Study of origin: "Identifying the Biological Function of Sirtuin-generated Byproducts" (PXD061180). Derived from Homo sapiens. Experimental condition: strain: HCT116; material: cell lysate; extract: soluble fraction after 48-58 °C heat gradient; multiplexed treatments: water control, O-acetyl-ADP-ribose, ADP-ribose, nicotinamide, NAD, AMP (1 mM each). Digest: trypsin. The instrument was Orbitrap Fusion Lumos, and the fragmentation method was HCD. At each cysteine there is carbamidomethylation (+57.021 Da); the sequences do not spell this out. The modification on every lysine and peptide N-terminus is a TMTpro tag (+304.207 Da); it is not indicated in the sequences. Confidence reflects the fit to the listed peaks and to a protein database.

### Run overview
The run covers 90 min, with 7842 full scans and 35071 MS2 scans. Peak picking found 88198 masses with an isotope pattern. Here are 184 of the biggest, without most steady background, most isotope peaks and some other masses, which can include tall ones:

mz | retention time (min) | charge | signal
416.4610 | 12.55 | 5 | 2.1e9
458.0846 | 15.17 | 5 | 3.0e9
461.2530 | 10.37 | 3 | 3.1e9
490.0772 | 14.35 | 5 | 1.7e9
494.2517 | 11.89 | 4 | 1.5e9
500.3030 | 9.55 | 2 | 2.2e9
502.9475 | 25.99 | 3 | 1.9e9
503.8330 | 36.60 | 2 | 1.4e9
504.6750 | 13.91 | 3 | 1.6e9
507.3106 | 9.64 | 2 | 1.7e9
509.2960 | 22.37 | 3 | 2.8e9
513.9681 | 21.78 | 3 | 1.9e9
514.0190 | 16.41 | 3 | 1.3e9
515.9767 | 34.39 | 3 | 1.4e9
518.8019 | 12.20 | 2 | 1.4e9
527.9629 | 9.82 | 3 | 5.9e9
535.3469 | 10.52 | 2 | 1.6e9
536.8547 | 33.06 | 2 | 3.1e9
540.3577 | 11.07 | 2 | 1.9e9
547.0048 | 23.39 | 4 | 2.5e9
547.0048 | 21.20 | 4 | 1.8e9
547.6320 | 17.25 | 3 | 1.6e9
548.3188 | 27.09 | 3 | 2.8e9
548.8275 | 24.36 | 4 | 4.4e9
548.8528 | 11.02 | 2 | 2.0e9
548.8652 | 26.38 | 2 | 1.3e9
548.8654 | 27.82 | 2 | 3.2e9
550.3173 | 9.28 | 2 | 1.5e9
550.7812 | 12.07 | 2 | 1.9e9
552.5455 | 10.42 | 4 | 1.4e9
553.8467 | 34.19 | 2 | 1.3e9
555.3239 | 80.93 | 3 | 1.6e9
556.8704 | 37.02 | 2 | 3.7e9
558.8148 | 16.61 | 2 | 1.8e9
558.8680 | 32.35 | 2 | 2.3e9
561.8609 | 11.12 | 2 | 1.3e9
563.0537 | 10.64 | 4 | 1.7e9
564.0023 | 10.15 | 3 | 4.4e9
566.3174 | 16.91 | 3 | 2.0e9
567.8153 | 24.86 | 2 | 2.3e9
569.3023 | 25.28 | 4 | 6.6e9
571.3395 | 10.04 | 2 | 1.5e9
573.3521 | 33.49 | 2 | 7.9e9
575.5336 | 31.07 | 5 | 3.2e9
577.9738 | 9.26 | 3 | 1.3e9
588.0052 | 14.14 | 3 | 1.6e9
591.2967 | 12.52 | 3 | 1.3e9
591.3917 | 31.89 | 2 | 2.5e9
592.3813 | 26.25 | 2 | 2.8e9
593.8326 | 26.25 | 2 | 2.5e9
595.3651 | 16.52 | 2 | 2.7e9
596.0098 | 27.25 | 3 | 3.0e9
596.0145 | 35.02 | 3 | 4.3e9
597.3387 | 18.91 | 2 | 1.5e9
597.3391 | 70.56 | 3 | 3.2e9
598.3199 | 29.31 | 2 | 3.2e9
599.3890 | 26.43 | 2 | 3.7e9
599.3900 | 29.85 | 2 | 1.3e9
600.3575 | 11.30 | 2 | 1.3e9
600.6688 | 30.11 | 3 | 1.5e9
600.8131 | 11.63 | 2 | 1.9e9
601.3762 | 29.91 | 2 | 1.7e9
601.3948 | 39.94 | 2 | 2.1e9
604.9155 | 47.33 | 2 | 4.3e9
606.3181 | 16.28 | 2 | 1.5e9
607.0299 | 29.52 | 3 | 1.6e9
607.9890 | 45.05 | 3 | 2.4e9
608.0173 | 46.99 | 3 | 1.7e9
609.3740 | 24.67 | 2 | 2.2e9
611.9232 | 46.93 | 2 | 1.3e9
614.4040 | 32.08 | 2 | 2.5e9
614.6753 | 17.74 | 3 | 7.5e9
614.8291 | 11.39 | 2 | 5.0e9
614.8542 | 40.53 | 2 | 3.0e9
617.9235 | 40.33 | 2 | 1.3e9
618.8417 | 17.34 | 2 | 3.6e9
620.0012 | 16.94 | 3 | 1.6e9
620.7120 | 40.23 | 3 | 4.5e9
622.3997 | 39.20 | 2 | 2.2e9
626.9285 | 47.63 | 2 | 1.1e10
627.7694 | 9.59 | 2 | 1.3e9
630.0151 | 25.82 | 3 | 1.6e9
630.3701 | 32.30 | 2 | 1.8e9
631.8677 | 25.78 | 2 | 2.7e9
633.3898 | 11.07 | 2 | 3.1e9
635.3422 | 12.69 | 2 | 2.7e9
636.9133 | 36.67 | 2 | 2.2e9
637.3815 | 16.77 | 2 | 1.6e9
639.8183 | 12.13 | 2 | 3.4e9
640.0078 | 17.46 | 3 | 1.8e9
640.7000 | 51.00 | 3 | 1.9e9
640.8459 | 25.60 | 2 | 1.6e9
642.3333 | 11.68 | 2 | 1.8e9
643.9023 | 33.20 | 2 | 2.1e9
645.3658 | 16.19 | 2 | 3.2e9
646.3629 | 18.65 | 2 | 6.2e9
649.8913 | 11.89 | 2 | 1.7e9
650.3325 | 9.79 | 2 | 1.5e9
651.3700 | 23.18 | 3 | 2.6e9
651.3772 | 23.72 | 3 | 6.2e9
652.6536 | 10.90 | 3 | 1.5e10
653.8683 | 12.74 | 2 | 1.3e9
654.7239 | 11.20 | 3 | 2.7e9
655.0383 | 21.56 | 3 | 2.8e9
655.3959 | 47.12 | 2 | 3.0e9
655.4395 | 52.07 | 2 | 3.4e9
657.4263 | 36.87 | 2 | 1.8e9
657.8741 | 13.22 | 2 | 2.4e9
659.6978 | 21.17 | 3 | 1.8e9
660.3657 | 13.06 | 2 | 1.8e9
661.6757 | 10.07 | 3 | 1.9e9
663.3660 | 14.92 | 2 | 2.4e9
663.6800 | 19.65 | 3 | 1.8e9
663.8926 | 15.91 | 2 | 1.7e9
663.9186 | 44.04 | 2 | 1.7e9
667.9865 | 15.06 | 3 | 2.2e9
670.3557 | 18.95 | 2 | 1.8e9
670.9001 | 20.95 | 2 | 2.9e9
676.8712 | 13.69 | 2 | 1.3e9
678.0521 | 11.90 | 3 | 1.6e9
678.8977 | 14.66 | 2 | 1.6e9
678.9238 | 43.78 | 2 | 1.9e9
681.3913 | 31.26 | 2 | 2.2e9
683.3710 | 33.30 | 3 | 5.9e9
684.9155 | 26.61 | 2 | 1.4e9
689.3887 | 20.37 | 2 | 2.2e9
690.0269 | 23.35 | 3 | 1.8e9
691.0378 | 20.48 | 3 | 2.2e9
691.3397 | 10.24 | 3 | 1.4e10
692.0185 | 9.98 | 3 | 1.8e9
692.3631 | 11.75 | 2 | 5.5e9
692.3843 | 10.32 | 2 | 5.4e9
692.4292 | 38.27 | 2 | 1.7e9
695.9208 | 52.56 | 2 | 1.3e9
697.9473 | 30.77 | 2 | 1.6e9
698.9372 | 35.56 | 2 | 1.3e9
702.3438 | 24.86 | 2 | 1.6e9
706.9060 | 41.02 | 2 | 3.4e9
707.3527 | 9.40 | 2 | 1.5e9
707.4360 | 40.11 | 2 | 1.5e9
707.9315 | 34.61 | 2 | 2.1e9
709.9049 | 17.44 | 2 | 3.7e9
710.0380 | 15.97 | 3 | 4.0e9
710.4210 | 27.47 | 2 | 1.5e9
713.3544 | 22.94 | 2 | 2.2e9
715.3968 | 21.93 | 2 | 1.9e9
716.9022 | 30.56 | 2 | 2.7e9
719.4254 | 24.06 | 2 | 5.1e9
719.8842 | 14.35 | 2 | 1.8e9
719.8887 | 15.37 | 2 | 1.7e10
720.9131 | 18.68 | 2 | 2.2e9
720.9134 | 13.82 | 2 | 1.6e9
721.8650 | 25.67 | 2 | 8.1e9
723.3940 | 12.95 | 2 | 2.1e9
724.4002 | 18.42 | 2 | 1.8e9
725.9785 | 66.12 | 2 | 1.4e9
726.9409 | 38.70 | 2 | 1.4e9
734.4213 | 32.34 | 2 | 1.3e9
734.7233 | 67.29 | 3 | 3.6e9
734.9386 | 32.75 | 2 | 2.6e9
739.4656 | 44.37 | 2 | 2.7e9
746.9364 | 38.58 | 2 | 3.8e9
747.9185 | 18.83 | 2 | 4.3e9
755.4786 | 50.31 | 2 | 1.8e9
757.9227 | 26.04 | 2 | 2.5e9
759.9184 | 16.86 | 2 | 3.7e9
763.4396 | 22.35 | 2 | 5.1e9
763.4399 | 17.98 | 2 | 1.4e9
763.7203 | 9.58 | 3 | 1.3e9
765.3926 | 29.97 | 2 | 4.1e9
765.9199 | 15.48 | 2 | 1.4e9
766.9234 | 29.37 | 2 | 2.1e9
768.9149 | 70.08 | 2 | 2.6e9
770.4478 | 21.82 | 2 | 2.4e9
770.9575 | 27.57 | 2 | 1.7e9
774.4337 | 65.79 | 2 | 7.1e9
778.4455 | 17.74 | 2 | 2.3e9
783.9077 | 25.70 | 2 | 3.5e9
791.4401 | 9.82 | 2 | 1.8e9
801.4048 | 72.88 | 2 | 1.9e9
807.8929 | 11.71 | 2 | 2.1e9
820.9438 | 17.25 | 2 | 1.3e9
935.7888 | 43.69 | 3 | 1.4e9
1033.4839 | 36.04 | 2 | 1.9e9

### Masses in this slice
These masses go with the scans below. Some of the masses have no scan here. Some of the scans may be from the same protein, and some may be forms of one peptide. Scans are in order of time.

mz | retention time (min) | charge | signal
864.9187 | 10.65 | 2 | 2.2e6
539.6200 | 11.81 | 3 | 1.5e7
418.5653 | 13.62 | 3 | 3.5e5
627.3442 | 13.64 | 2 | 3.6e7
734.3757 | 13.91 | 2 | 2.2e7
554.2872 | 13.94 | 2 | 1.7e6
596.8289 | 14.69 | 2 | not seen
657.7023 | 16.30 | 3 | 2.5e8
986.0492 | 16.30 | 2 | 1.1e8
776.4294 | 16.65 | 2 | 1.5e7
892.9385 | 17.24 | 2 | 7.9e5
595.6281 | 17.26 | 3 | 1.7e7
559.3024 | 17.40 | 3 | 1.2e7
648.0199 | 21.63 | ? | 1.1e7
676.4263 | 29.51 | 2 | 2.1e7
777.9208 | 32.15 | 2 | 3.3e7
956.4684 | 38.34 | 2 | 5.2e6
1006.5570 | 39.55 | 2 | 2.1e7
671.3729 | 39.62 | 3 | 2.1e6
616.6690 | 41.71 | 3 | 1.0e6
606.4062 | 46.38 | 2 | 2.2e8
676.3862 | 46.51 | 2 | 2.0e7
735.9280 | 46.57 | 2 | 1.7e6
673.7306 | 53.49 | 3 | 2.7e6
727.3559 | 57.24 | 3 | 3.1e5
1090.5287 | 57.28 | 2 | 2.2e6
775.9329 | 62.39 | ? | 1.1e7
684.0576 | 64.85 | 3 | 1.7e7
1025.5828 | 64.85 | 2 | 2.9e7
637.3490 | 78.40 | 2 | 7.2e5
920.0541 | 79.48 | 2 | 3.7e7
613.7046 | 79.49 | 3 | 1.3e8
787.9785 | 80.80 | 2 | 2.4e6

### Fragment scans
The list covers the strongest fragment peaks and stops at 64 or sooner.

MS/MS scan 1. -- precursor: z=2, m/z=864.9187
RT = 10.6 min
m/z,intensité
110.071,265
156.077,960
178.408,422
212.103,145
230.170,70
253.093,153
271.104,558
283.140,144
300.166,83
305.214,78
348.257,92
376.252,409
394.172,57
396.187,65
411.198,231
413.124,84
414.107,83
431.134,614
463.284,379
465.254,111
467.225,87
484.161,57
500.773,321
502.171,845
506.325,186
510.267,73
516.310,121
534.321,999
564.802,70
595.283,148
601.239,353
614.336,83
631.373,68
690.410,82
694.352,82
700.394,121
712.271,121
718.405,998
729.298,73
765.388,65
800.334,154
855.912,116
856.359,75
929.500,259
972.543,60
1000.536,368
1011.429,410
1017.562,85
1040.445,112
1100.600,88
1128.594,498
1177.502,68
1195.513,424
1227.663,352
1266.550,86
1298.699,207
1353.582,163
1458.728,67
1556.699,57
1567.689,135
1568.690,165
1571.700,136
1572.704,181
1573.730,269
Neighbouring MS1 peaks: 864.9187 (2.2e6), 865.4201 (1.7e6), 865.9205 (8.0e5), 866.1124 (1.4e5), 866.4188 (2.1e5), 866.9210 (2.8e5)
Shortlist:
- ASAPSPNAQVACDH	99%
Source protein: E3 ubiquitin/ISG15 ligase TRIM25 (TRIM25, Q14258)
Annotated peaks: b3+ = 534.321, b5+ = 718.405, y1+ = 156.077, y4+ = 502.171, y3+ = 431.134, y2+ = 271.104, b9+ = 1128.594, y11+ = 1195.513, y9+ = 1011.429, b1+ = 376.252, b2+ = 463.284, b8+ = 1000.536, y5+ = 601.239, b10+ = 1227.663, immonium H = 110.071, b7+ = 929.500, int. PNAQ = 411.198, b11+ = 1298.699, a3+ = 506.325, y13+ = 1353.582, y7+ = 800.334, y2-H2O+ = 253.093, int. PSPNAQ = 595.283, int. PN = 212.103, int. PNA = 283.140, b3-H2O+ = 516.310, b5-H2O+ = 700.394, y6-NH3+ = 712.271, precursor-H2O++ = 855.912, a1+ = 348.257, a9+ = 1100.600, int. PSPNA = 467.225, y12+ = 1266.550, y3-H2O+ = 413.124, a5+ = 690.410, cleaved tag = 305.214, y6+ = 729.298, int. PNAQV = 510.267, b4+ = 631.373, y11-H2O+ = 1177.502, b12+ = 1458.728, int. PSPN = 396.187, a8+ = 972.543, y4-H2O+ = 484.161

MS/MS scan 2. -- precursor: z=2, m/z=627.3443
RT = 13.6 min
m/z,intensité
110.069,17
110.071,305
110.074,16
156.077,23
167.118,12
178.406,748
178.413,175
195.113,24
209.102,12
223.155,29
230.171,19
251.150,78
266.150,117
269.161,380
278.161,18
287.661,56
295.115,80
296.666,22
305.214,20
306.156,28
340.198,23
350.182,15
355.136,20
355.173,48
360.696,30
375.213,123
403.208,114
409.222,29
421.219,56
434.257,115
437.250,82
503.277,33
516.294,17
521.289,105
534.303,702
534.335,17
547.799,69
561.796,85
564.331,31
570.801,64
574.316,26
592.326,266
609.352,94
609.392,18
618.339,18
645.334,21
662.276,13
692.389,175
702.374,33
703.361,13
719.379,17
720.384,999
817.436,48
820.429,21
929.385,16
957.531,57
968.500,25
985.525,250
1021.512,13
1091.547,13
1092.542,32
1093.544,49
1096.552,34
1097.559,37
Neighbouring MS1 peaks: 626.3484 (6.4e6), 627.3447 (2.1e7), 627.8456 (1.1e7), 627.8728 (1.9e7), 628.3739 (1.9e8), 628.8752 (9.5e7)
Shortlist:
- ESAQPPAHL	99%
Source protein: Copper chaperone for superoxide dismutase (CCS, O14618)
Annotated peaks: b4+ = 720.384, y5+ = 534.303, y2+ = 269.161, immonium H = 110.071, b3+ = 592.326, b7+ = 985.525, a4+ = 692.389, int. PPA = 266.150, b1+ = 434.257, int. PPAH = 403.208, b2+ = 521.289, b8++ = 561.796, y4+ = 437.250, y2-H2O+ = 251.150, a7+ = 957.531, b5+ = 817.436, b2-H2O+ = 503.277, b4-H2O+ = 702.374, a3+ = 564.331, int. PAH = 306.156, b3-H2O+ = 574.316, b7-NH3+ = 968.500, int. PP = 195.113, y3+ = 340.198, y6-NH3+ = 645.334, y8+ = 820.429, cleaved tag = 305.214, precursor-H2O++ = 618.339, b4-NH3+ = 703.361, int. AH = 209.102, int. PP-CO = 167.118

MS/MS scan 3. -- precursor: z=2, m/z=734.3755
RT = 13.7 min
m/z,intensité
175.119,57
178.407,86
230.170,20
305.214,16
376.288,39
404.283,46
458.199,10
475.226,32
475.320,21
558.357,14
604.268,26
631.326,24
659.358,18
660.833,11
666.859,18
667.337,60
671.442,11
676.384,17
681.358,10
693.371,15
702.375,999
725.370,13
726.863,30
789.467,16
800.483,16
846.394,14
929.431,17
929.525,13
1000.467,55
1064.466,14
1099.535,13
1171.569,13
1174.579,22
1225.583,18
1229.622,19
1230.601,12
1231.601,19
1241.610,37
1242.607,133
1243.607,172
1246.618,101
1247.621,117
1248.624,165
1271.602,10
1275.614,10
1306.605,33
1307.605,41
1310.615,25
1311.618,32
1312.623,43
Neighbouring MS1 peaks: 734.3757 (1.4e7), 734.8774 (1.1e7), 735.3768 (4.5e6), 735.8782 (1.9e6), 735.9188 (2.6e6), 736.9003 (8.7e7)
Shortlist:
- VAM[Oxidation]LEENGER	90%
Source protein: NudC domain-containing protein 3 (NUDCD3, Q8IVD9)
Annotated peaks: precursor-CH4SO++ = 702.375, y1+ = 175.119, y9-CH4SO+ = 1000.467, b1+ = 404.283, a1+ = 376.288, y4+ = 475.226, y5+ = 604.268, b2+ = 475.320, y8-CH4SO+ = 929.431, b5-CH4SO+ = 800.483, cleaved tag = 305.214, y9+ = 1064.466, y7+ = 846.394, b3-CH4SO+ = 558.357, b6-CH4SO+ = 929.525, precursor-H2O++ = 725.370, b4-CH4SO+ = 671.442, y4-NH3+ = 458.199, b9-H2O+ = 1275.614

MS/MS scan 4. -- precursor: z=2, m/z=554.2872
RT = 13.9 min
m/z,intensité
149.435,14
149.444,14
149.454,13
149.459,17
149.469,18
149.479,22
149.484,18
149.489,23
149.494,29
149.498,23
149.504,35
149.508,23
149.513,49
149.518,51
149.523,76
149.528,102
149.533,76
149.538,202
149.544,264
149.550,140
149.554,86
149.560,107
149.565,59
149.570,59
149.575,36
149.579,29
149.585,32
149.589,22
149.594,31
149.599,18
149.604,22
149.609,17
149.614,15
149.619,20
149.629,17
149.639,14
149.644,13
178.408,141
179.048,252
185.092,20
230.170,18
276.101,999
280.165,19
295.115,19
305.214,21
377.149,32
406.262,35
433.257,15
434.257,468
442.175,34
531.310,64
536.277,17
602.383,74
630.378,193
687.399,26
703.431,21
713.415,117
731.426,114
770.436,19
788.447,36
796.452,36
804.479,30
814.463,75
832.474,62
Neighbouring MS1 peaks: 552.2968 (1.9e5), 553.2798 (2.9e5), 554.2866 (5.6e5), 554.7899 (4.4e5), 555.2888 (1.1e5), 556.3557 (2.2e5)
Shortlist:
- EPVTTPC	98%
Source protein: E3 ubiquitin/ISG15 ligase TRIM25 (TRIM25, Q14258) (or a close relative)
Annotated peaks: y2+ = 276.101, b1+ = 434.257, y1+ = 179.048, b3+ = 630.378, b4-H2O+ = 713.415, b4+ = 731.426, b5-H2O+ = 814.463, a3+ = 602.383, b2+ = 531.310, b5+ = 832.474, a1+ = 406.262, y3+ = 377.149, a5+ = 804.479, a4+ = 703.431, cleaved tag = 305.214

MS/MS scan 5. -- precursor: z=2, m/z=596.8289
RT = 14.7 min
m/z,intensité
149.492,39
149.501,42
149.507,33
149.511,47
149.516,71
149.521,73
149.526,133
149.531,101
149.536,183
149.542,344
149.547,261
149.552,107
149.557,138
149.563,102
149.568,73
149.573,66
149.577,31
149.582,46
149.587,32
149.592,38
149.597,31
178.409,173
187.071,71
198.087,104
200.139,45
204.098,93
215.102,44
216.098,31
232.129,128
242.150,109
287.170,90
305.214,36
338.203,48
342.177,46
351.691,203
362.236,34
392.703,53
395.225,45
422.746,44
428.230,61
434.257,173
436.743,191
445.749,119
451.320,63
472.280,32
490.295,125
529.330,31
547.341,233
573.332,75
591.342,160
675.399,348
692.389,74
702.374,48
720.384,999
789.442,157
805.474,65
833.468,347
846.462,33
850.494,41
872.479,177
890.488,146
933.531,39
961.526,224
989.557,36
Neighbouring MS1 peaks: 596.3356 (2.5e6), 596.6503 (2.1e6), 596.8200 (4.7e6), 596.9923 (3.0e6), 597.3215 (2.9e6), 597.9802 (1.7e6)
Shortlist:
- GQTEIQVN	99%
Source protein: Synaptophysin-like protein 1 (SYPL1, Q16563) (or a close relative)
Annotated peaks: b4+ = 720.384, b5+ = 833.468, b6+ = 961.526, b3+ = 591.342, y2+ = 232.129, b2+ = 490.295, b3-H2O+ = 573.332, a4+ = 692.389, a5+ = 805.474, b4-H2O+ = 702.374, y3-H2O+ = 342.177, y2-NH3+ = 215.102, a6+ = 933.531, cleaved tag = 305.214, b1+ = 362.236, b2-H2O+ = 472.280

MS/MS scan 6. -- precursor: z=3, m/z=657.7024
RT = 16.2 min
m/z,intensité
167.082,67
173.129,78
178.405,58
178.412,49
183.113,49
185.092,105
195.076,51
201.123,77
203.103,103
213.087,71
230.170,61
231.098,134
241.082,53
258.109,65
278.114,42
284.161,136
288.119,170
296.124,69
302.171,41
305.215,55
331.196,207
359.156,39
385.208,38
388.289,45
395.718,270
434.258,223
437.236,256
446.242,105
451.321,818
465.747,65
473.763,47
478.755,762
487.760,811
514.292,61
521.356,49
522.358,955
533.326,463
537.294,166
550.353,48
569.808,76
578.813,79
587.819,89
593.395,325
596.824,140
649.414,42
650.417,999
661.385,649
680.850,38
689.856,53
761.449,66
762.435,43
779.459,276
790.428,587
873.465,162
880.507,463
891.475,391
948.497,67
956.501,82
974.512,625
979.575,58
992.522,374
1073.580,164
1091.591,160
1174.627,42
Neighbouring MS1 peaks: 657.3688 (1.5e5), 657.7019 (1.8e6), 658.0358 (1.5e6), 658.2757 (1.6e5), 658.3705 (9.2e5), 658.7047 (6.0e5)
Shortlist:
- EVQETTVTEGAAK	99%
Source protein: tRNA (guanine(26)-N(2))-dimethyltransferase (TRMT1, Q9NXH9)
Annotated peaks: y4+ = 650.417, y2+ = 522.358, y1+ = 451.321, b3+ = 661.385, b6-H2O+ = 974.512, b4+ = 790.428, y6+ = 880.507, b2+ = 533.326, b5+ = 891.475, b6+ = 992.522, y3+ = 593.395, y5+ = 779.459, b1+ = 434.258, int. TEG = 288.119, b7-H2O+ = 1073.580, b5-H2O+ = 873.465, b7+ = 1091.591, int. TTV-H2O = 284.161, int. ET = 231.098, int. TT-H2O = 185.092, int. TT = 203.103, int. TV-CO = 173.129, int. TV = 201.123, int. ET-H2O = 213.087, y5-H2O+ = 761.449, int. QE = 258.109, y7+ = 979.575, cleaved tag = 305.215, int. TV-H2O = 183.113, y5-NH3+ = 762.435, b8-H2O+ = 1174.627, int. TTV = 302.171, int. QET = 359.156

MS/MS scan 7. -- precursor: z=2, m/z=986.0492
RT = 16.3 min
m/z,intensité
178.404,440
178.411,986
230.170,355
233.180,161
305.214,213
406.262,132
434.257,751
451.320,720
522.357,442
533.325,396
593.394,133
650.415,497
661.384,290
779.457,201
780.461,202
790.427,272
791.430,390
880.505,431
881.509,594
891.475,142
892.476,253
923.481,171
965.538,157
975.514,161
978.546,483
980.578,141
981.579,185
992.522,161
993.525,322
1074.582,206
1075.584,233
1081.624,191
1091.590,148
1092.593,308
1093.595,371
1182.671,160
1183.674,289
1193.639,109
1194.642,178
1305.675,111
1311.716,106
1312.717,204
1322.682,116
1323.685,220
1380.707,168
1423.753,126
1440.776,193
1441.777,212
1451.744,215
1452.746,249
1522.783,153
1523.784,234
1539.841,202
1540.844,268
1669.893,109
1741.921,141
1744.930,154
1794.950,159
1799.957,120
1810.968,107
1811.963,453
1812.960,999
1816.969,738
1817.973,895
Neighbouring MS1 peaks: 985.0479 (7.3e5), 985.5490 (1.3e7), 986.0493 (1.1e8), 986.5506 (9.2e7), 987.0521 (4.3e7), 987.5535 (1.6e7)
Same neutral mass as scan 6, at another charge and at about the same time. Shared peaks include that scan's b6+, b7+, y1+, y2+, y3+, y4+, y5+ and y6+.
Shortlist:
- EVQETTVTEGAAK	99%
Source protein: tRNA (guanine(26)-N(2))-dimethyltransferase (TRMT1, Q9NXH9)
Annotated peaks: b1+ = 434.257, y1+ = 451.320, y4+ = 650.415, y2+ = 522.357, y6+ = 880.505, b2+ = 533.325, b3+ = 661.384, b4+ = 790.427, cleaved tag = 305.214, y5+ iso1 = 780.461, y5+ = 779.457, b6+ = 992.522, b7+ = 1091.590, b5+ = 891.475, y3+ = 593.394, a1+ = 406.262

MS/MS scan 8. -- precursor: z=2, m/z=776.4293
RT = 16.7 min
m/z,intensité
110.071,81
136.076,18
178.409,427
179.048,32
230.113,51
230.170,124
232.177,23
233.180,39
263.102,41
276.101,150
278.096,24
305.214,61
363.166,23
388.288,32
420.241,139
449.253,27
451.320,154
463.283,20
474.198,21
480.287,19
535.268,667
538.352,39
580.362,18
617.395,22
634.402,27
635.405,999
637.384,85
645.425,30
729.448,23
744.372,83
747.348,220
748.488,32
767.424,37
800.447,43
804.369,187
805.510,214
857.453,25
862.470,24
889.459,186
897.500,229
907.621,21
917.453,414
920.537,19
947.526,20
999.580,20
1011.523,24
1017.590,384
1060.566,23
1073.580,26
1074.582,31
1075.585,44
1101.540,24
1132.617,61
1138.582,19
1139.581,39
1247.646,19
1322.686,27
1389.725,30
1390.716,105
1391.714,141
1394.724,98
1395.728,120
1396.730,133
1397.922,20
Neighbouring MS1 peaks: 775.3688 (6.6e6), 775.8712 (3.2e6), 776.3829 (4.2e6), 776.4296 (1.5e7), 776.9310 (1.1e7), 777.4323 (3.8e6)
Shortlist:
- DDPDGIPSK	99%
Source protein: Zinc finger MIZ domain-containing protein 1 (ZMIZ1, Q9ULJ6)
Annotated peaks: y3+ = 635.405, b2+ = 535.268, b6+ = 917.453, y7+ = 1017.590, b4+ = 747.348, y5+ = 805.510, b5+ = 804.369, a6+ = 889.459, y1+ = 451.320, b1+ = 420.241, cleaved tag = 305.214, y8+ = 1132.617, y2+ = 538.352, precursor-H2O++ = 767.424, y4+ = 748.488, b8+ = 1101.540, y3-H2O+ = 617.395, y7-H2O+ = 999.580, y6+ = 920.537

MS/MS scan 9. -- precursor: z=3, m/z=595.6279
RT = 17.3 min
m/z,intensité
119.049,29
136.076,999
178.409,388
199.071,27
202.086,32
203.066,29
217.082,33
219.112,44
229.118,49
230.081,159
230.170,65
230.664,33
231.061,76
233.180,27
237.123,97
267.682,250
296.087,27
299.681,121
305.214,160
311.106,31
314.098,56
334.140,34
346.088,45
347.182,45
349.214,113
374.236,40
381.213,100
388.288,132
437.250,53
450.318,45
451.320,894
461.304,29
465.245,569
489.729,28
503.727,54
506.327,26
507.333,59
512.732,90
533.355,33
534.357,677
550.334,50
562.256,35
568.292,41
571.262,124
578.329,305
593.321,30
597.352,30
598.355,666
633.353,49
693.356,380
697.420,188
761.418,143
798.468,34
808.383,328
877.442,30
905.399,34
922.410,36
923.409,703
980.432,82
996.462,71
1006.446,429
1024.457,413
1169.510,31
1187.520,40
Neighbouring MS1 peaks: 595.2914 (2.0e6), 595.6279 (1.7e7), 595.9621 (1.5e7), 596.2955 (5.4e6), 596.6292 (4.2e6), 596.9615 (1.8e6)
Shortlist:
- CLDDDTYM[Oxidation]K	99%
Source protein: Rho GTPase-activating protein 18 (ARHGAP18, Q8N392)
Annotated peaks: immonium Y = 136.076, y1+ = 451.320, b5+ = 923.409, y2-CH4SO+ = 534.357, y2+ = 598.355, b1+ = 465.245, b6-H2O+ = 1006.446, b6+ = 1024.457, b3+ = 693.356, b4+ = 808.383, b2+ = 578.329, y2-CH4SO++ = 267.682, y3-CH4SO+ = 697.420, cleaved tag = 305.214, y3+ = 761.418, y2++ = 299.681, y3-CH4SO++ = 349.214, y3++ = 381.213, int. DD = 231.061, a6+ = 996.462, a1+ = 437.250, a2+ = 550.334, int. LD = 229.118, int. DDD = 346.088, b7+ = 1187.520, y4-CH4SO+ = 798.468, b5-H2O+ = 905.399, int. DT = 217.082, b7-H2O+ = 1169.510, int. YM[Oxidation] = 311.106, int. DD-CO = 203.066, int. DT-H2O = 199.071

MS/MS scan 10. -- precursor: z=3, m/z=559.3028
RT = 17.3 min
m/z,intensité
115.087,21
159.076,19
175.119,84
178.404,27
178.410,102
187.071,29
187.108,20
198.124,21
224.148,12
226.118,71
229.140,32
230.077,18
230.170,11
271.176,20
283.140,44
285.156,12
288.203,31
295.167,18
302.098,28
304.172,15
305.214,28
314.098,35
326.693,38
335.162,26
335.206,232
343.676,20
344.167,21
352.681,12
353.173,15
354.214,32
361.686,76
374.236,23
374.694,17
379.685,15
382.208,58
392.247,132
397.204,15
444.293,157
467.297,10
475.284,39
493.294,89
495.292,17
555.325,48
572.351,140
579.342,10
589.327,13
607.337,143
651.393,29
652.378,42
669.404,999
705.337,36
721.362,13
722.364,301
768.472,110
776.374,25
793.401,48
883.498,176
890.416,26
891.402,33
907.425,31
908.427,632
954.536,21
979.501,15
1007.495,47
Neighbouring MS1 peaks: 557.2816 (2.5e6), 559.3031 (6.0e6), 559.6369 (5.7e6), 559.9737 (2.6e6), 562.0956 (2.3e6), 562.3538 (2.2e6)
Shortlist:
- STNDADVPQGVIR	99%
Source protein: Rho GTPase-activating protein 18 (ARHGAP18, Q8N392)
Annotated peaks: y6+ = 669.404, b6+ = 908.427, b4+ = 722.364, y6++ = 335.206, y8+ = 883.498, y4+ = 444.293, b3+ = 607.337, y5+ = 572.351, b1+ = 392.247, y7+ = 768.472, b2+ = 493.294, y1+ = 175.119, int. PQ = 226.118, int. VPQG = 382.208, b5+ = 793.401, y5-NH3+ = 555.325, b7+ = 1007.495, int. PQG = 283.140, y6-NH3+ = 652.378, b2-H2O+ = 475.284, y6-NH3++ = 326.693, b4-NH3+ = 705.337, b6-NH3+ = 891.402, y2+ = 288.203, int. DA = 187.071, cleaved tag = 305.214, int. DAD = 302.098, b6-H2O+ = 890.416, b5-NH3+ = 776.374, int. PQ-CO = 198.124, y9+ = 954.536, y2-NH3+ = 271.176, int. DA-CO = 159.076, int. ND = 230.077, int. PQGVI = 495.292, a7+ = 979.501, b3-H2O+ = 589.327, int. QGV = 285.156, a3+ = 579.342

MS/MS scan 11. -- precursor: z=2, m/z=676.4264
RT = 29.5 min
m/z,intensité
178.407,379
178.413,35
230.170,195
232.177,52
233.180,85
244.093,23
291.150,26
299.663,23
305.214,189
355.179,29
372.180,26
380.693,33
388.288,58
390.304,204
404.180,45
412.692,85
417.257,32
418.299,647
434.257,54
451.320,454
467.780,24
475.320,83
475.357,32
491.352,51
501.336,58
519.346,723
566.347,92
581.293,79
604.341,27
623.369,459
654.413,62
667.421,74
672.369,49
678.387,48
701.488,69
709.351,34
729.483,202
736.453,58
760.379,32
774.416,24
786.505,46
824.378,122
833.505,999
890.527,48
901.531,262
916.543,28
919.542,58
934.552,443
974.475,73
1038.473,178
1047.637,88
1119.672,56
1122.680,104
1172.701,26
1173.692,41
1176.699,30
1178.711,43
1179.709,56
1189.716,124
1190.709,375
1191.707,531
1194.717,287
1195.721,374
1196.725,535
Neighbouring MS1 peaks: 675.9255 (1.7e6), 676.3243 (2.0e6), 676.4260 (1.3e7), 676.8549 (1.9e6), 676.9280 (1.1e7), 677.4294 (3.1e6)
Shortlist:
- LTPIGDK	99%
Source protein: GrpE protein homolog 2, mitochondrial (GRPEL2, Q8TAA5)
Annotated peaks: y5+ = 833.505, b2+ = 519.346, b1+ = 418.299, y3+ = 623.369, y1+ = 451.320, y6+ = 934.552, b6+ = 901.531, a1+ = 390.304, b4+ = 729.483, cleaved tag = 305.214, y2+ = 566.347, precursor-H2O++ = 667.421, a4+ = 701.488, b2-H2O+ = 501.336, y4+ = 736.453, a2+ = 491.352, b5+ = 786.505, y5++ = 417.257, y6-H2O+ = 916.543, y6++ = 467.780

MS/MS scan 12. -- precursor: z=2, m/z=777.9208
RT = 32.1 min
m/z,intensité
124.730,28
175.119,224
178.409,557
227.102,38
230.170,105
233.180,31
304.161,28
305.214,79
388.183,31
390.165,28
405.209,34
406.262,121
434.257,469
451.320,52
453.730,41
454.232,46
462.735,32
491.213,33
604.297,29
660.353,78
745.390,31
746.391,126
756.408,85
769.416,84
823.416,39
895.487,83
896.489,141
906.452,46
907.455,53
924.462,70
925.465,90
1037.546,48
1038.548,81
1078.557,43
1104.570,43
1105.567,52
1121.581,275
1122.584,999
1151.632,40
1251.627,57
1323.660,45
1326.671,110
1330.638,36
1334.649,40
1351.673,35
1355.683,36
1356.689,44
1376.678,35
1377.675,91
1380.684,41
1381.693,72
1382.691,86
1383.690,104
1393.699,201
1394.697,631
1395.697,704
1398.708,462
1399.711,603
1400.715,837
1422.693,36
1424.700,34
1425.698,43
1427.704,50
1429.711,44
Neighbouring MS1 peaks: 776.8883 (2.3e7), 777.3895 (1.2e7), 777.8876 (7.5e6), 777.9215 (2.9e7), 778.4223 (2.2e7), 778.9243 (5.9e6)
Shortlist:
- EPEYTLLTER	99%
Source protein: Double-stranded RNA-binding protein Staufen homolog 1 (STAU1, O95793)
Annotated peaks: b1+ = 434.257, y9+ = 1121.581, y1+ = 175.119, a1+ = 406.262, y7+ = 895.487, cleaved tag = 305.214, b3+ = 660.353, b5+ = 924.462, b5-H2O+ iso1 = 907.455, b6+ = 1037.546, b5-H2O+ = 906.452, b4+ = 823.416, y3+ = 405.209, y3-NH3+ = 388.183, y2+ = 304.161

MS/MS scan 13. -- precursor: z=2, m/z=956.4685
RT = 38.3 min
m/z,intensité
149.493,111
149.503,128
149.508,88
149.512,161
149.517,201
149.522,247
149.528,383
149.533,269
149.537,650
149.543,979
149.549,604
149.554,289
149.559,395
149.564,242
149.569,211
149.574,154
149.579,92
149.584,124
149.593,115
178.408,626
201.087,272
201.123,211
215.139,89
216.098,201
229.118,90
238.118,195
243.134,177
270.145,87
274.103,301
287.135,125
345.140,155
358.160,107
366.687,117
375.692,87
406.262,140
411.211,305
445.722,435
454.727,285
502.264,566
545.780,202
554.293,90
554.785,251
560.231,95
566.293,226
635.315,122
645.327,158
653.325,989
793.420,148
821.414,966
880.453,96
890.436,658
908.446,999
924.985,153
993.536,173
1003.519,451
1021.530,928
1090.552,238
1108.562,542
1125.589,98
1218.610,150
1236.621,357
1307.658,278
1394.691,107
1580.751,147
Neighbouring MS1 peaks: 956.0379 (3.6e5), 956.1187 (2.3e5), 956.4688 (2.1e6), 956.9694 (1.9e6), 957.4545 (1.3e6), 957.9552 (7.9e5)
Shortlist:
- TCSPASLSQASADLEA	99%
Source protein: E3 ubiquitin/ISG15 ligase TRIM25 (TRIM25, Q14258)
Annotated peaks: b6+ = 908.446, b3+ = 653.325, b5+ = 821.414, b7+ = 1021.530, b6-H2O+ = 890.436, b8+ = 1108.562, b7-H2O+ = 1003.519, b9+ = 1236.621, int. SAD = 274.103, b10+ = 1307.658, y2-H2O+ = 201.087, b8-H2O+ = 1090.552, b2+ = 566.293, int. SL = 201.123, int. SQ = 216.098, int. LE = 243.134, a7+ = 993.536, int. ASAD = 345.140, b9-H2O+ = 1218.610, a5+ = 793.420, b13+ = 1580.751, b1+ = 406.262, int. SQA = 287.135, b3-H2O+ = 635.315, b11+ = 1394.691, int. DLE = 358.160, a6+ = 880.453, int. DL = 229.118, int. LE-CO = 215.139

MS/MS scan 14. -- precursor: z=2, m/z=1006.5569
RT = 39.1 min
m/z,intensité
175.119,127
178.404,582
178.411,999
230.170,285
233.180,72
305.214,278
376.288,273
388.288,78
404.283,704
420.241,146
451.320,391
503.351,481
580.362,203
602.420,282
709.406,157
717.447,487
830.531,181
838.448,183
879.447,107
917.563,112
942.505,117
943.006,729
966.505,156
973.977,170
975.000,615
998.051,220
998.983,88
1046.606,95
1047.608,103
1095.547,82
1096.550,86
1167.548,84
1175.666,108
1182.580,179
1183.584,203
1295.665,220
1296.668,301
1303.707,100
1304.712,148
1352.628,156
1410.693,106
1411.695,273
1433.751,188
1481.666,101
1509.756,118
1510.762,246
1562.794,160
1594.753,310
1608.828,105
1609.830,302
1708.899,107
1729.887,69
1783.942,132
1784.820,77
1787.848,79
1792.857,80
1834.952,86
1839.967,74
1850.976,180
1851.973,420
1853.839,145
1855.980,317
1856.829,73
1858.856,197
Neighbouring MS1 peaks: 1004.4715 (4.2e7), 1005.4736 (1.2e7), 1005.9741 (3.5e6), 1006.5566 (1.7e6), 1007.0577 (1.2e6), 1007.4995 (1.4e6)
Shortlist:
- VVVDLSEQEEEK	99%
Source protein: tRNA (guanine(26)-N(2))-dimethyltransferase (TRMT1, Q9NXH9)
Annotated peaks: b1+ = 404.283, b4+ = 717.447, b2+ = 503.351, y1+ = 451.320, y8+ iso1 = 1296.668, b3+ = 602.420, cleaved tag = 305.214, a1+ = 376.288, y8+ = 1295.665, precursor-NH3++ = 998.051, y2+ = 580.362, y7+ iso1 = 1183.584, y4+ = 838.448, b5+ = 830.531, y7+ = 1182.580, y3+ = 709.406, y5+ = 966.505, b9+ iso1 = 1304.712, y10+ = 1509.756, b6+ = 917.563, y9+ = 1410.693, y11+ = 1608.828, b7+ iso1 = 1047.608, b9+ = 1303.707, b7+ = 1046.606, y6+ iso1 = 1096.550, y6+ = 1095.547

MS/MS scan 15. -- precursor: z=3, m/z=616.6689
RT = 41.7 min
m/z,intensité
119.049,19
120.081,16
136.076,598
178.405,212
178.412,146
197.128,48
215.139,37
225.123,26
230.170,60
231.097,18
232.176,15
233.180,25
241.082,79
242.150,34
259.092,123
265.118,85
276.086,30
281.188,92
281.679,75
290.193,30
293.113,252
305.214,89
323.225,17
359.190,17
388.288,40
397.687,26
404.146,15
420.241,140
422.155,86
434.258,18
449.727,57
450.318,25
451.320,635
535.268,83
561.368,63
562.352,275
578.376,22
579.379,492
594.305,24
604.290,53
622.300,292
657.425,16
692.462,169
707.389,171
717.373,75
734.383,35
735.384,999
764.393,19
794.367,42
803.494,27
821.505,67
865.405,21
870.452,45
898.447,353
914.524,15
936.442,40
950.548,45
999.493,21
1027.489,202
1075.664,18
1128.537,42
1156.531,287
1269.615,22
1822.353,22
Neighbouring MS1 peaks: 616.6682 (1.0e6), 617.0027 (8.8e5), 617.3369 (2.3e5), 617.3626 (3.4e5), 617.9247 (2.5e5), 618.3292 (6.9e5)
Shortlist:
- N[Deamidated]DSIYEELQK	99%
Source protein: Bis(5'-adenosyl)-triphosphatase (FHIT, P49789)
Annotated peaks: b4+ = 735.384, y1+ = 451.320, immonium Y = 136.076, y2+ = 579.379, b5+ = 898.447, b3+ = 622.300, b7+ = 1156.531, y2-NH3+ = 562.352, int. YE = 293.113, b6+ = 1027.489, a4+ = 707.389, y3+ = 692.462, b1+ = 420.241, int. EE = 259.092, cleaved tag = 305.214, int. YEE = 422.155, int. YE-CO = 265.118, b2+ = 535.268, int. EE-H2O = 241.082, b4-H2O+ = 717.373, y2-NH3++ = 281.679, y4+ = 821.505, y2-H2O+ = 561.368, b3-H2O+ = 604.290, a5+ = 870.452, y5+ = 950.548, a7+ = 1128.537, int. LQ = 242.150, y2++ = 290.193, y4-H2O+ = 803.494, a3+ = 594.305, b8+ = 1269.615, a6+ = 999.493, int. EE-CO = 231.097, int. YEE-H2O = 404.146

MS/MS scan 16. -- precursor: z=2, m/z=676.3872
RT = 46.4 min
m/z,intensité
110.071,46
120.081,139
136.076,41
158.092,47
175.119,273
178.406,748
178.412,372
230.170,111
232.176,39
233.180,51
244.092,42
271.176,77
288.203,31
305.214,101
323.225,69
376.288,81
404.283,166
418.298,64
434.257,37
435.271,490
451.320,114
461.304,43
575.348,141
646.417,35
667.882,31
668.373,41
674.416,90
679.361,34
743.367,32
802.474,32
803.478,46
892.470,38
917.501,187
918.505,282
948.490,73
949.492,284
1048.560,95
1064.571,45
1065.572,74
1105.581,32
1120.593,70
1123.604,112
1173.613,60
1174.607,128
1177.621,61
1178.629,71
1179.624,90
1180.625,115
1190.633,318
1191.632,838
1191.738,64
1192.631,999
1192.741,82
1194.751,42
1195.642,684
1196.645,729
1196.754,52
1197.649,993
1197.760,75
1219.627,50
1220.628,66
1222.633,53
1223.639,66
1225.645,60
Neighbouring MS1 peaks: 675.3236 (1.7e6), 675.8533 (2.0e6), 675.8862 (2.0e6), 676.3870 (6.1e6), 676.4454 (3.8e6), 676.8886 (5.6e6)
Shortlist:
- VGNVQDFLR	99%
Source protein: NudC domain-containing protein 3 (NUDCD3, Q8IVD9)
Annotated peaks: y3+ = 435.271, y1+ = 175.119, b6+ = 917.501, b1+ = 404.283, b3+ = 575.348, immonium F = 120.081, cleaved tag = 305.214, b4+ = 674.416, a1+ = 376.288, y2-NH3+ = 271.176, y8+ = 948.490, y1-NH3+ = 158.092, b7+ = 1064.571, b2+ = 461.304, a4+ = 646.417, b5+ = 802.474, y2+ = 288.203

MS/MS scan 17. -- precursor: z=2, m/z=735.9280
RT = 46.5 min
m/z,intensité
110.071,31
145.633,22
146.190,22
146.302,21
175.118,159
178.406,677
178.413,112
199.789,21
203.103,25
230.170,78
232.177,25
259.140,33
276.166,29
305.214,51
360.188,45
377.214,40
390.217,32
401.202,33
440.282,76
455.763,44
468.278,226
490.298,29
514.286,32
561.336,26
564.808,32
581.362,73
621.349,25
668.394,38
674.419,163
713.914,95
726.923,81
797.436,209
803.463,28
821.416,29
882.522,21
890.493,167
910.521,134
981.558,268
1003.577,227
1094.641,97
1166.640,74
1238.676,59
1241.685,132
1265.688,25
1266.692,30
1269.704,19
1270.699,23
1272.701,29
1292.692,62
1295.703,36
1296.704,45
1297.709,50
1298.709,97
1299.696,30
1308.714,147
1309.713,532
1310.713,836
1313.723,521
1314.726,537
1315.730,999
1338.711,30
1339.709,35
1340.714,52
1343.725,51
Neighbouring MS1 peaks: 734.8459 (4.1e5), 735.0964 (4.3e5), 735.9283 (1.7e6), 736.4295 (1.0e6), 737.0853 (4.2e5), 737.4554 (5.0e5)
Shortlist:
- YISELAITTR	99%
Source protein: Ubiquitin carboxyl-terminal hydrolase 9X (USP9X, Q93008)
Annotated peaks: b6+ = 981.558, y9+ = 1003.577, b1+ = 468.278, b4+ = 797.436, y8+ = 890.493, y6+ = 674.419, y1+ = 175.118, b5+ = 910.521, b7+ = 1094.641, precursor-H2O++ = 726.923, a1+ = 440.282, b2+ = 581.362, cleaved tag = 305.214, y3-NH3+ = 360.188, y3+ = 377.214, b3+ = 668.394, y2-NH3+ = 259.140, int. SELA = 401.202, y2+ = 276.166, y4+ = 490.298, y7+ = 803.463, y5+ = 561.336, a5+ = 882.522

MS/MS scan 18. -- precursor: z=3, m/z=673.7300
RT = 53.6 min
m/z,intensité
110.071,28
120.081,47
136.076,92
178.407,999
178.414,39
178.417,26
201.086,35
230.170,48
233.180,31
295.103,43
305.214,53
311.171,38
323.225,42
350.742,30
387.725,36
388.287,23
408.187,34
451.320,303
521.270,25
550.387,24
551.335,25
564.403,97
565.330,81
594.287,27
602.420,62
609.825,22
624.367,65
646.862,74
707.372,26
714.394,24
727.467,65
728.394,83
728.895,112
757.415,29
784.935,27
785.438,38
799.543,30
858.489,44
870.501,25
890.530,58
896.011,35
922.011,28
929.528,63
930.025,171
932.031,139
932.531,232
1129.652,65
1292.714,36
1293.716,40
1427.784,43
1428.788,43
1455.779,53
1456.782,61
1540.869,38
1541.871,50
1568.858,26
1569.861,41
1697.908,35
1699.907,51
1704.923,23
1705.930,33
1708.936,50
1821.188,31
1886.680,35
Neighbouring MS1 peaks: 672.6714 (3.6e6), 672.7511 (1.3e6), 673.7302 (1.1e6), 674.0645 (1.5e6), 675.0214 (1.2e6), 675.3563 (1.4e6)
Shortlist:
- SRPELLEYYIK	99%
Source protein: E3 ubiquitin/ISG15 ligase TRIM25 (TRIM25, Q14258)
Annotated peaks: y1+ = 451.320, b9++ iso1 = 728.895, y2+ = 564.403, immonium Y = 136.076, b9++ = 728.394, b7++ = 565.330, b8++ = 646.862, b7+ = 1129.652, y3+ = 727.467, b9+ iso1 = 1456.782, y4+ = 890.530, cleaved tag = 305.214, b9+ = 1455.779, a10+ iso1 = 1541.871, a9+ iso1 = 1428.788, a9+ = 1427.784, b10+ iso1 = 1569.861, b8+ iso1 = 1293.716, b10++ iso1 = 785.438, a10+ = 1540.869, b8+ = 1292.714, b4++ = 387.725, b4-NH3+ = 757.415, b10++ = 784.935, b10+ = 1568.858, b5-NH3+ = 870.501

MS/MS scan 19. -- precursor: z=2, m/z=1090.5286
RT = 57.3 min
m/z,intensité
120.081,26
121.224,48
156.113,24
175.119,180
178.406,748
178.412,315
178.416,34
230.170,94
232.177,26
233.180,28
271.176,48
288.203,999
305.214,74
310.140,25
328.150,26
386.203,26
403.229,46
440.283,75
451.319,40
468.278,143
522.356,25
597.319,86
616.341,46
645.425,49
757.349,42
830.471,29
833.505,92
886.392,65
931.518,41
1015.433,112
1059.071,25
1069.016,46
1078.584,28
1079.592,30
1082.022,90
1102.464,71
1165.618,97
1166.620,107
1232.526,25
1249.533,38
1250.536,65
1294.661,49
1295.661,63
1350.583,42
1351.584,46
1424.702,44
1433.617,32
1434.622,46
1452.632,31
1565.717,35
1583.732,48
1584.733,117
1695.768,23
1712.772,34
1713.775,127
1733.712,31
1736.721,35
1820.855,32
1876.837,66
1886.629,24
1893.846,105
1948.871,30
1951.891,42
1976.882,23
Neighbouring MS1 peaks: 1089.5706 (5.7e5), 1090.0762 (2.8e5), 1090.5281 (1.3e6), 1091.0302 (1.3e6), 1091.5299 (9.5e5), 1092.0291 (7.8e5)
Shortlist:
- YECEESFTTLNVDIR	99%
Source protein: Ubiquitin carboxyl-terminal hydrolase 9X (USP9X, Q93008) (or a close relative)
Annotated peaks: y2+ = 288.203, y1+ = 175.119, b1+ = 468.278, b5+ = 1015.433, y10+ iso1 = 1166.620, y10+ = 1165.618, precursor-NH3++ = 1082.022, b2+ = 597.319, a1+ = 440.283, cleaved tag = 305.214, b6+ = 1102.464, b4+ = 886.392, y11+ iso1 = 1295.661, y11+ = 1294.661, y2-NH3+ = 271.176, y13+ = 1583.732, y5+ = 616.341, b8+ iso1 = 1351.584, b9-H2O+ iso1 = 1434.622, y3+ = 403.229, b3+ = 757.349, b8+ = 1350.583, y8+ = 931.518, b7+ = 1249.533, y13-H2O+ = 1565.717, y14+ = 1712.772, b9-H2O+ = 1433.617, y9+ iso1 = 1079.592, y7+ = 830.471, y9+ = 1078.584, y3-NH3+ = 386.203, immonium F = 120.081

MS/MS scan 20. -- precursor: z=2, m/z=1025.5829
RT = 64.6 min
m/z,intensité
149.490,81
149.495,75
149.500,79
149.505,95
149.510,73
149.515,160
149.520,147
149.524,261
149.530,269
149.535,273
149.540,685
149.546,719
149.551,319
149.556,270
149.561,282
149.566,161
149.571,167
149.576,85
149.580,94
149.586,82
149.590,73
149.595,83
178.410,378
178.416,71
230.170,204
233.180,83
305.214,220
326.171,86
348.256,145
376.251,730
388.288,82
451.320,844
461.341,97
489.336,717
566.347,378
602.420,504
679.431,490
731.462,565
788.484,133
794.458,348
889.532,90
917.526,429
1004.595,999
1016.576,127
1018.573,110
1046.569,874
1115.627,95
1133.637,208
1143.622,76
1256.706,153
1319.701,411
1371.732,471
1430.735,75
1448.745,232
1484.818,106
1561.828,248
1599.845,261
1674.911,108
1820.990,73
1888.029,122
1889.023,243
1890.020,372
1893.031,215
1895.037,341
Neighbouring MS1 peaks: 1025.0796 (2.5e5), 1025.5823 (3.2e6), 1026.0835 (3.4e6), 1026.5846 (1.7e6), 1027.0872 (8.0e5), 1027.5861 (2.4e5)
Shortlist:
- AILEGEEPIDIDK	99%
Source protein: NudC domain-containing protein 3 (NUDCD3, Q8IVD9)
Annotated peaks: y6+ = 1004.595, b7+ = 1046.569, y1+ = 451.320, b1+ = 376.251, b2+ = 489.336, b4+ = 731.462, b3+ = 602.420, y3+ = 679.431, b10+ = 1371.732, b6+ = 917.526, y9+ = 1319.701, y2+ = 566.347, y4+ = 794.458, b12+ = 1599.845, y11+ = 1561.828, y10+ = 1448.745, cleaved tag = 305.214, y7+ = 1133.637, b9+ = 1256.706, a1+ = 348.256, b5+ = 788.484, precursor-H2O++ = 1016.576, a7+ = 1018.573, y12+ = 1674.911, b11+ = 1484.818, a2+ = 461.341, y7-H2O+ = 1115.627, y5-H2O+ = 889.532, int. PID = 326.171, b8+ = 1143.622, y10-H2O+ = 1430.735

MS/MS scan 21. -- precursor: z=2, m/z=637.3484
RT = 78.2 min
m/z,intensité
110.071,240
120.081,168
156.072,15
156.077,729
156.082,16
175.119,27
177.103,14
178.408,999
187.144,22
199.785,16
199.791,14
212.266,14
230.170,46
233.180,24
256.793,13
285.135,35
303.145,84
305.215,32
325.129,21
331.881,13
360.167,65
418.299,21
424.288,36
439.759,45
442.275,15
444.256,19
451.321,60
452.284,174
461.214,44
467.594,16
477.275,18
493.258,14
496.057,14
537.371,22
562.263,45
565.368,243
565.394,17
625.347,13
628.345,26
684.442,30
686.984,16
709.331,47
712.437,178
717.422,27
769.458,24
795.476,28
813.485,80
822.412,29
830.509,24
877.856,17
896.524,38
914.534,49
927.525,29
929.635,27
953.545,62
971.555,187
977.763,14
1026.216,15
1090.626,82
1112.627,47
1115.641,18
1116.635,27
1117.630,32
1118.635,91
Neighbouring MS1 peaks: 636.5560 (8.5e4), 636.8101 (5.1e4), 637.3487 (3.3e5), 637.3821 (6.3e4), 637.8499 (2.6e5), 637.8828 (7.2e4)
Shortlist:
- FLFTTGFH	99%
Source protein: Ubiquitin carboxyl-terminal hydrolase 9X (USP9X, Q93008) (or a close relative)
Annotated peaks: y1+ = 156.077, b2+ = 565.368, immonium H = 110.071, b6+ = 971.555, b3+ = 712.437, b1+ = 452.284, immonium F = 120.081, y2+ = 303.145, b4+ = 813.485, y3+ = 360.167, b6-H2O+ = 953.545, b5+ = 914.534, y6+ = 709.331, y5+ = 562.263, y4+ = 461.214, b5-H2O+ = 896.524, a1+ = 424.288, y2-H2O+ = 285.135, cleaved tag = 305.215, a3+ = 684.442, y7+ = 822.412, b4-H2O+ = 795.476, precursor-H2O++ = 628.345, a2+ = 537.371

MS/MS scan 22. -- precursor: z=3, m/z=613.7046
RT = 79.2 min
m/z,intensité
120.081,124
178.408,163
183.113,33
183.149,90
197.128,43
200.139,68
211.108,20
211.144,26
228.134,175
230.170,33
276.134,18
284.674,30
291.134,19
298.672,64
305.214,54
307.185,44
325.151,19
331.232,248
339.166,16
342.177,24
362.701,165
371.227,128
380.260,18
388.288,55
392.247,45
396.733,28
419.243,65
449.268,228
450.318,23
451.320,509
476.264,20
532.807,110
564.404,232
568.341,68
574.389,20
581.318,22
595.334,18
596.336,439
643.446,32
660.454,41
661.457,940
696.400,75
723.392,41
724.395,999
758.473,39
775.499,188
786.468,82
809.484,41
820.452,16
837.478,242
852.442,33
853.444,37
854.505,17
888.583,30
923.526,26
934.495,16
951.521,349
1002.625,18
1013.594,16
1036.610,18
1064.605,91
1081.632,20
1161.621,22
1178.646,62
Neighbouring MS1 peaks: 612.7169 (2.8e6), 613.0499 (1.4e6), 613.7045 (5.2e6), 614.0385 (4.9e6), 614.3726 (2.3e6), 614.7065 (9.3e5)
Shortlist:
- SGFQINLNPLK	99%
Source protein: Synaptophysin-like protein 1 (SYPL1, Q16563)
Annotated peaks: b4+ = 724.395, y3+ = 661.457, y1+ = 451.320, b3+ = 596.336, b6+ = 951.521, y3++ = 331.232, b5+ = 837.478, y2+ = 564.404, b2+ = 449.268, y4+ = 775.499, int. IN = 228.134, immonium F = 120.081, b7+ = 1064.605, int. PL-CO = 183.149, a4+ = 696.400, int. IN-CO = 200.139, a3+ = 568.341, b8+ = 1178.646, cleaved tag = 305.214, b1+ = 392.247, a5+ = 809.484, y4-NH3+ = 758.473, y3-H2O+ = 643.446, y5+ = 888.583, a6+ = 923.526, int. PL = 211.144, int. NLN = 342.177, b8-NH3+ = 1161.621, int. FQ = 276.134, y6+ = 1002.625, a7+ = 1036.610, b6-NH3+ = 934.495, b5-NH3+ = 820.452

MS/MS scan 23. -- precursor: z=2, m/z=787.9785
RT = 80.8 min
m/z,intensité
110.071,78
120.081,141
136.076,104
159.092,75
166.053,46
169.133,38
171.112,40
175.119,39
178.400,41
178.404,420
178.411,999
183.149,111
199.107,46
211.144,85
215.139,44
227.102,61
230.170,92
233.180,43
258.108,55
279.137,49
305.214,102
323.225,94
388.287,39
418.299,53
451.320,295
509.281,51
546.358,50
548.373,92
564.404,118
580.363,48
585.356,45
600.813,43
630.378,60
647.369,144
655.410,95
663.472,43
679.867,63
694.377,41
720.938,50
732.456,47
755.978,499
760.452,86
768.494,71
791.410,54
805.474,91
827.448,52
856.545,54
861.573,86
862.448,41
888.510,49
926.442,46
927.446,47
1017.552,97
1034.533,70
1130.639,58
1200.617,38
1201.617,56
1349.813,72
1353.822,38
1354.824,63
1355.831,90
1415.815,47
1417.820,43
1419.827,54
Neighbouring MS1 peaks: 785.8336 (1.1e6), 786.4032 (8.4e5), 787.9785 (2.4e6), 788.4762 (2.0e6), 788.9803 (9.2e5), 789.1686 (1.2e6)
Shortlist:
- M[Oxidation]LEILGFK	50%
Source protein: Double-stranded RNA-binding protein Staufen homolog 1 (STAU1, O95793), if the peptide is right
Annotated peaks: precursor-CH4SO++ = 755.978, y1+ = 451.320, immonium F = 120.081, cleaved tag = 305.214, y3+ = 655.410, y4+ = 768.494, b3-CH4SO+ = 630.378, b5-CH4SO+ = 856.545, b3+ = 694.377

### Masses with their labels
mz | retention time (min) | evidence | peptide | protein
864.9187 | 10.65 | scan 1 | ASAPSPNAQVACDH | TRIM25
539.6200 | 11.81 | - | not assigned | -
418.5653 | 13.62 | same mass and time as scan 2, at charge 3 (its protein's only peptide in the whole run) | ESAQPPAHL | CCS (rests on one peptide)
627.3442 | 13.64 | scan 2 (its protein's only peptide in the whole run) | ESAQPPAHL | CCS (rests on one peptide)
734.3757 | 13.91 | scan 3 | VAM[Oxidation]LEENGER | NUDCD3
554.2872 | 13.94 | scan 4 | EPVTTPC | TRIM25 (or a close relative)
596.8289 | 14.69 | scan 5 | GQTEIQVN | SYPL1 (or a close relative)
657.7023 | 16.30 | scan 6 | EVQETTVTEGAAK | TRMT1
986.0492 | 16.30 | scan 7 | EVQETTVTEGAAK | TRMT1
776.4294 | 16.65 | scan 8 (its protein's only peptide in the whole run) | DDPDGIPSK | ZMIZ1 (rests on one peptide)
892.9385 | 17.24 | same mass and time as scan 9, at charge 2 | CLDDDTYM[Oxidation]K | ARHGAP18
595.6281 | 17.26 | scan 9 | CLDDDTYM[Oxidation]K | ARHGAP18
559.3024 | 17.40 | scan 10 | STNDADVPQGVIR | ARHGAP18
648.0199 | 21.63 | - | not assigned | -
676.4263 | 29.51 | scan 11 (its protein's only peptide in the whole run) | LTPIGDK | GRPEL2 (rests on one peptide)
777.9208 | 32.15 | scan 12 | EPEYTLLTER | STAU1
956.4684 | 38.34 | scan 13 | TCSPASLSQASADLEA | TRIM25
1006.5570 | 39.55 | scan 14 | VVVDLSEQEEEK | TRMT1
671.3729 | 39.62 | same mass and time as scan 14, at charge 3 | VVVDLSEQEEEK | TRMT1
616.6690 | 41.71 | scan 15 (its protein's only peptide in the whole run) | N[Deamidated]DSIYEELQK | FHIT (rests on one peptide)
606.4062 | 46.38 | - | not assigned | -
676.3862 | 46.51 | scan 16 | VGNVQDFLR | NUDCD3
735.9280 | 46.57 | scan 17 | YISELAITTR | USP9X
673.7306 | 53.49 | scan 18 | SRPELLEYYIK | TRIM25
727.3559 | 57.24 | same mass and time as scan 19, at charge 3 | YECEESFTTLNVDIR | USP9X (or a close relative)
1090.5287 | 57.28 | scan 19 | YECEESFTTLNVDIR | USP9X (or a close relative)
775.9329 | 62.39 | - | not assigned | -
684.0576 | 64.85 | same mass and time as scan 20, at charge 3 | AILEGEEPIDIDK | NUDCD3
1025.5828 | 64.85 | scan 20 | AILEGEEPIDIDK | NUDCD3
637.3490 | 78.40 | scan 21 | FLFTTGFH | USP9X (or a close relative)
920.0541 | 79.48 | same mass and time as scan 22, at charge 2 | SGFQINLNPLK | SYPL1
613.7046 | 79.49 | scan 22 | SGFQINLNPLK | SYPL1
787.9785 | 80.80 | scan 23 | M[Oxidation]LEILGFK (only a guess) | STAU1, if the peptide is right

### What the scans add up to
- Scans 1, 4, 13 and 18: 4 peptides of E3 ubiquitin/ISG15 ligase TRIM25 (TRIM25, Q14258). These scans cover residues 22-28, 96-109, 185-200 and 448-458 of its 630 residues. 1 of the peptides could also come from a close relative.
- Scans 3, 16 and 20: 3 peptides of NudC domain-containing protein 3 (NUDCD3, Q8IVD9). These scans cover residues 20-28, 226-235 and 275-287 of its 361 residues.
- Scans 5 and 22: 2 peptides of Synaptophysin-like protein 1 (SYPL1, Q16563). These scans cover residues 20-30 and 56-63 of its 259 residues. 1 of the peptides could also come from a close relative.
- Scans 6, 7 and 14: 2 peptides of tRNA (guanine(26)-N(2))-dimethyltransferase (TRMT1, Q9NXH9). These scans cover residues 51-63 and 115-126 of its 659 residues.
- Scans 9 and 10: 2 peptides of Rho GTPase-activating protein 18 (ARHGAP18, Q8N392). These scans cover residues 568-580 and 637-645 of its 663 residues.
- Scans 17, 19 and 21: 3 peptides of Ubiquitin carboxyl-terminal hydrolase 9X (USP9X, Q93008). These scans cover residues 1731-1745, 1968-1977 and 2051-2058 of its 2554 residues. 2 of the peptides could also come from a close relative.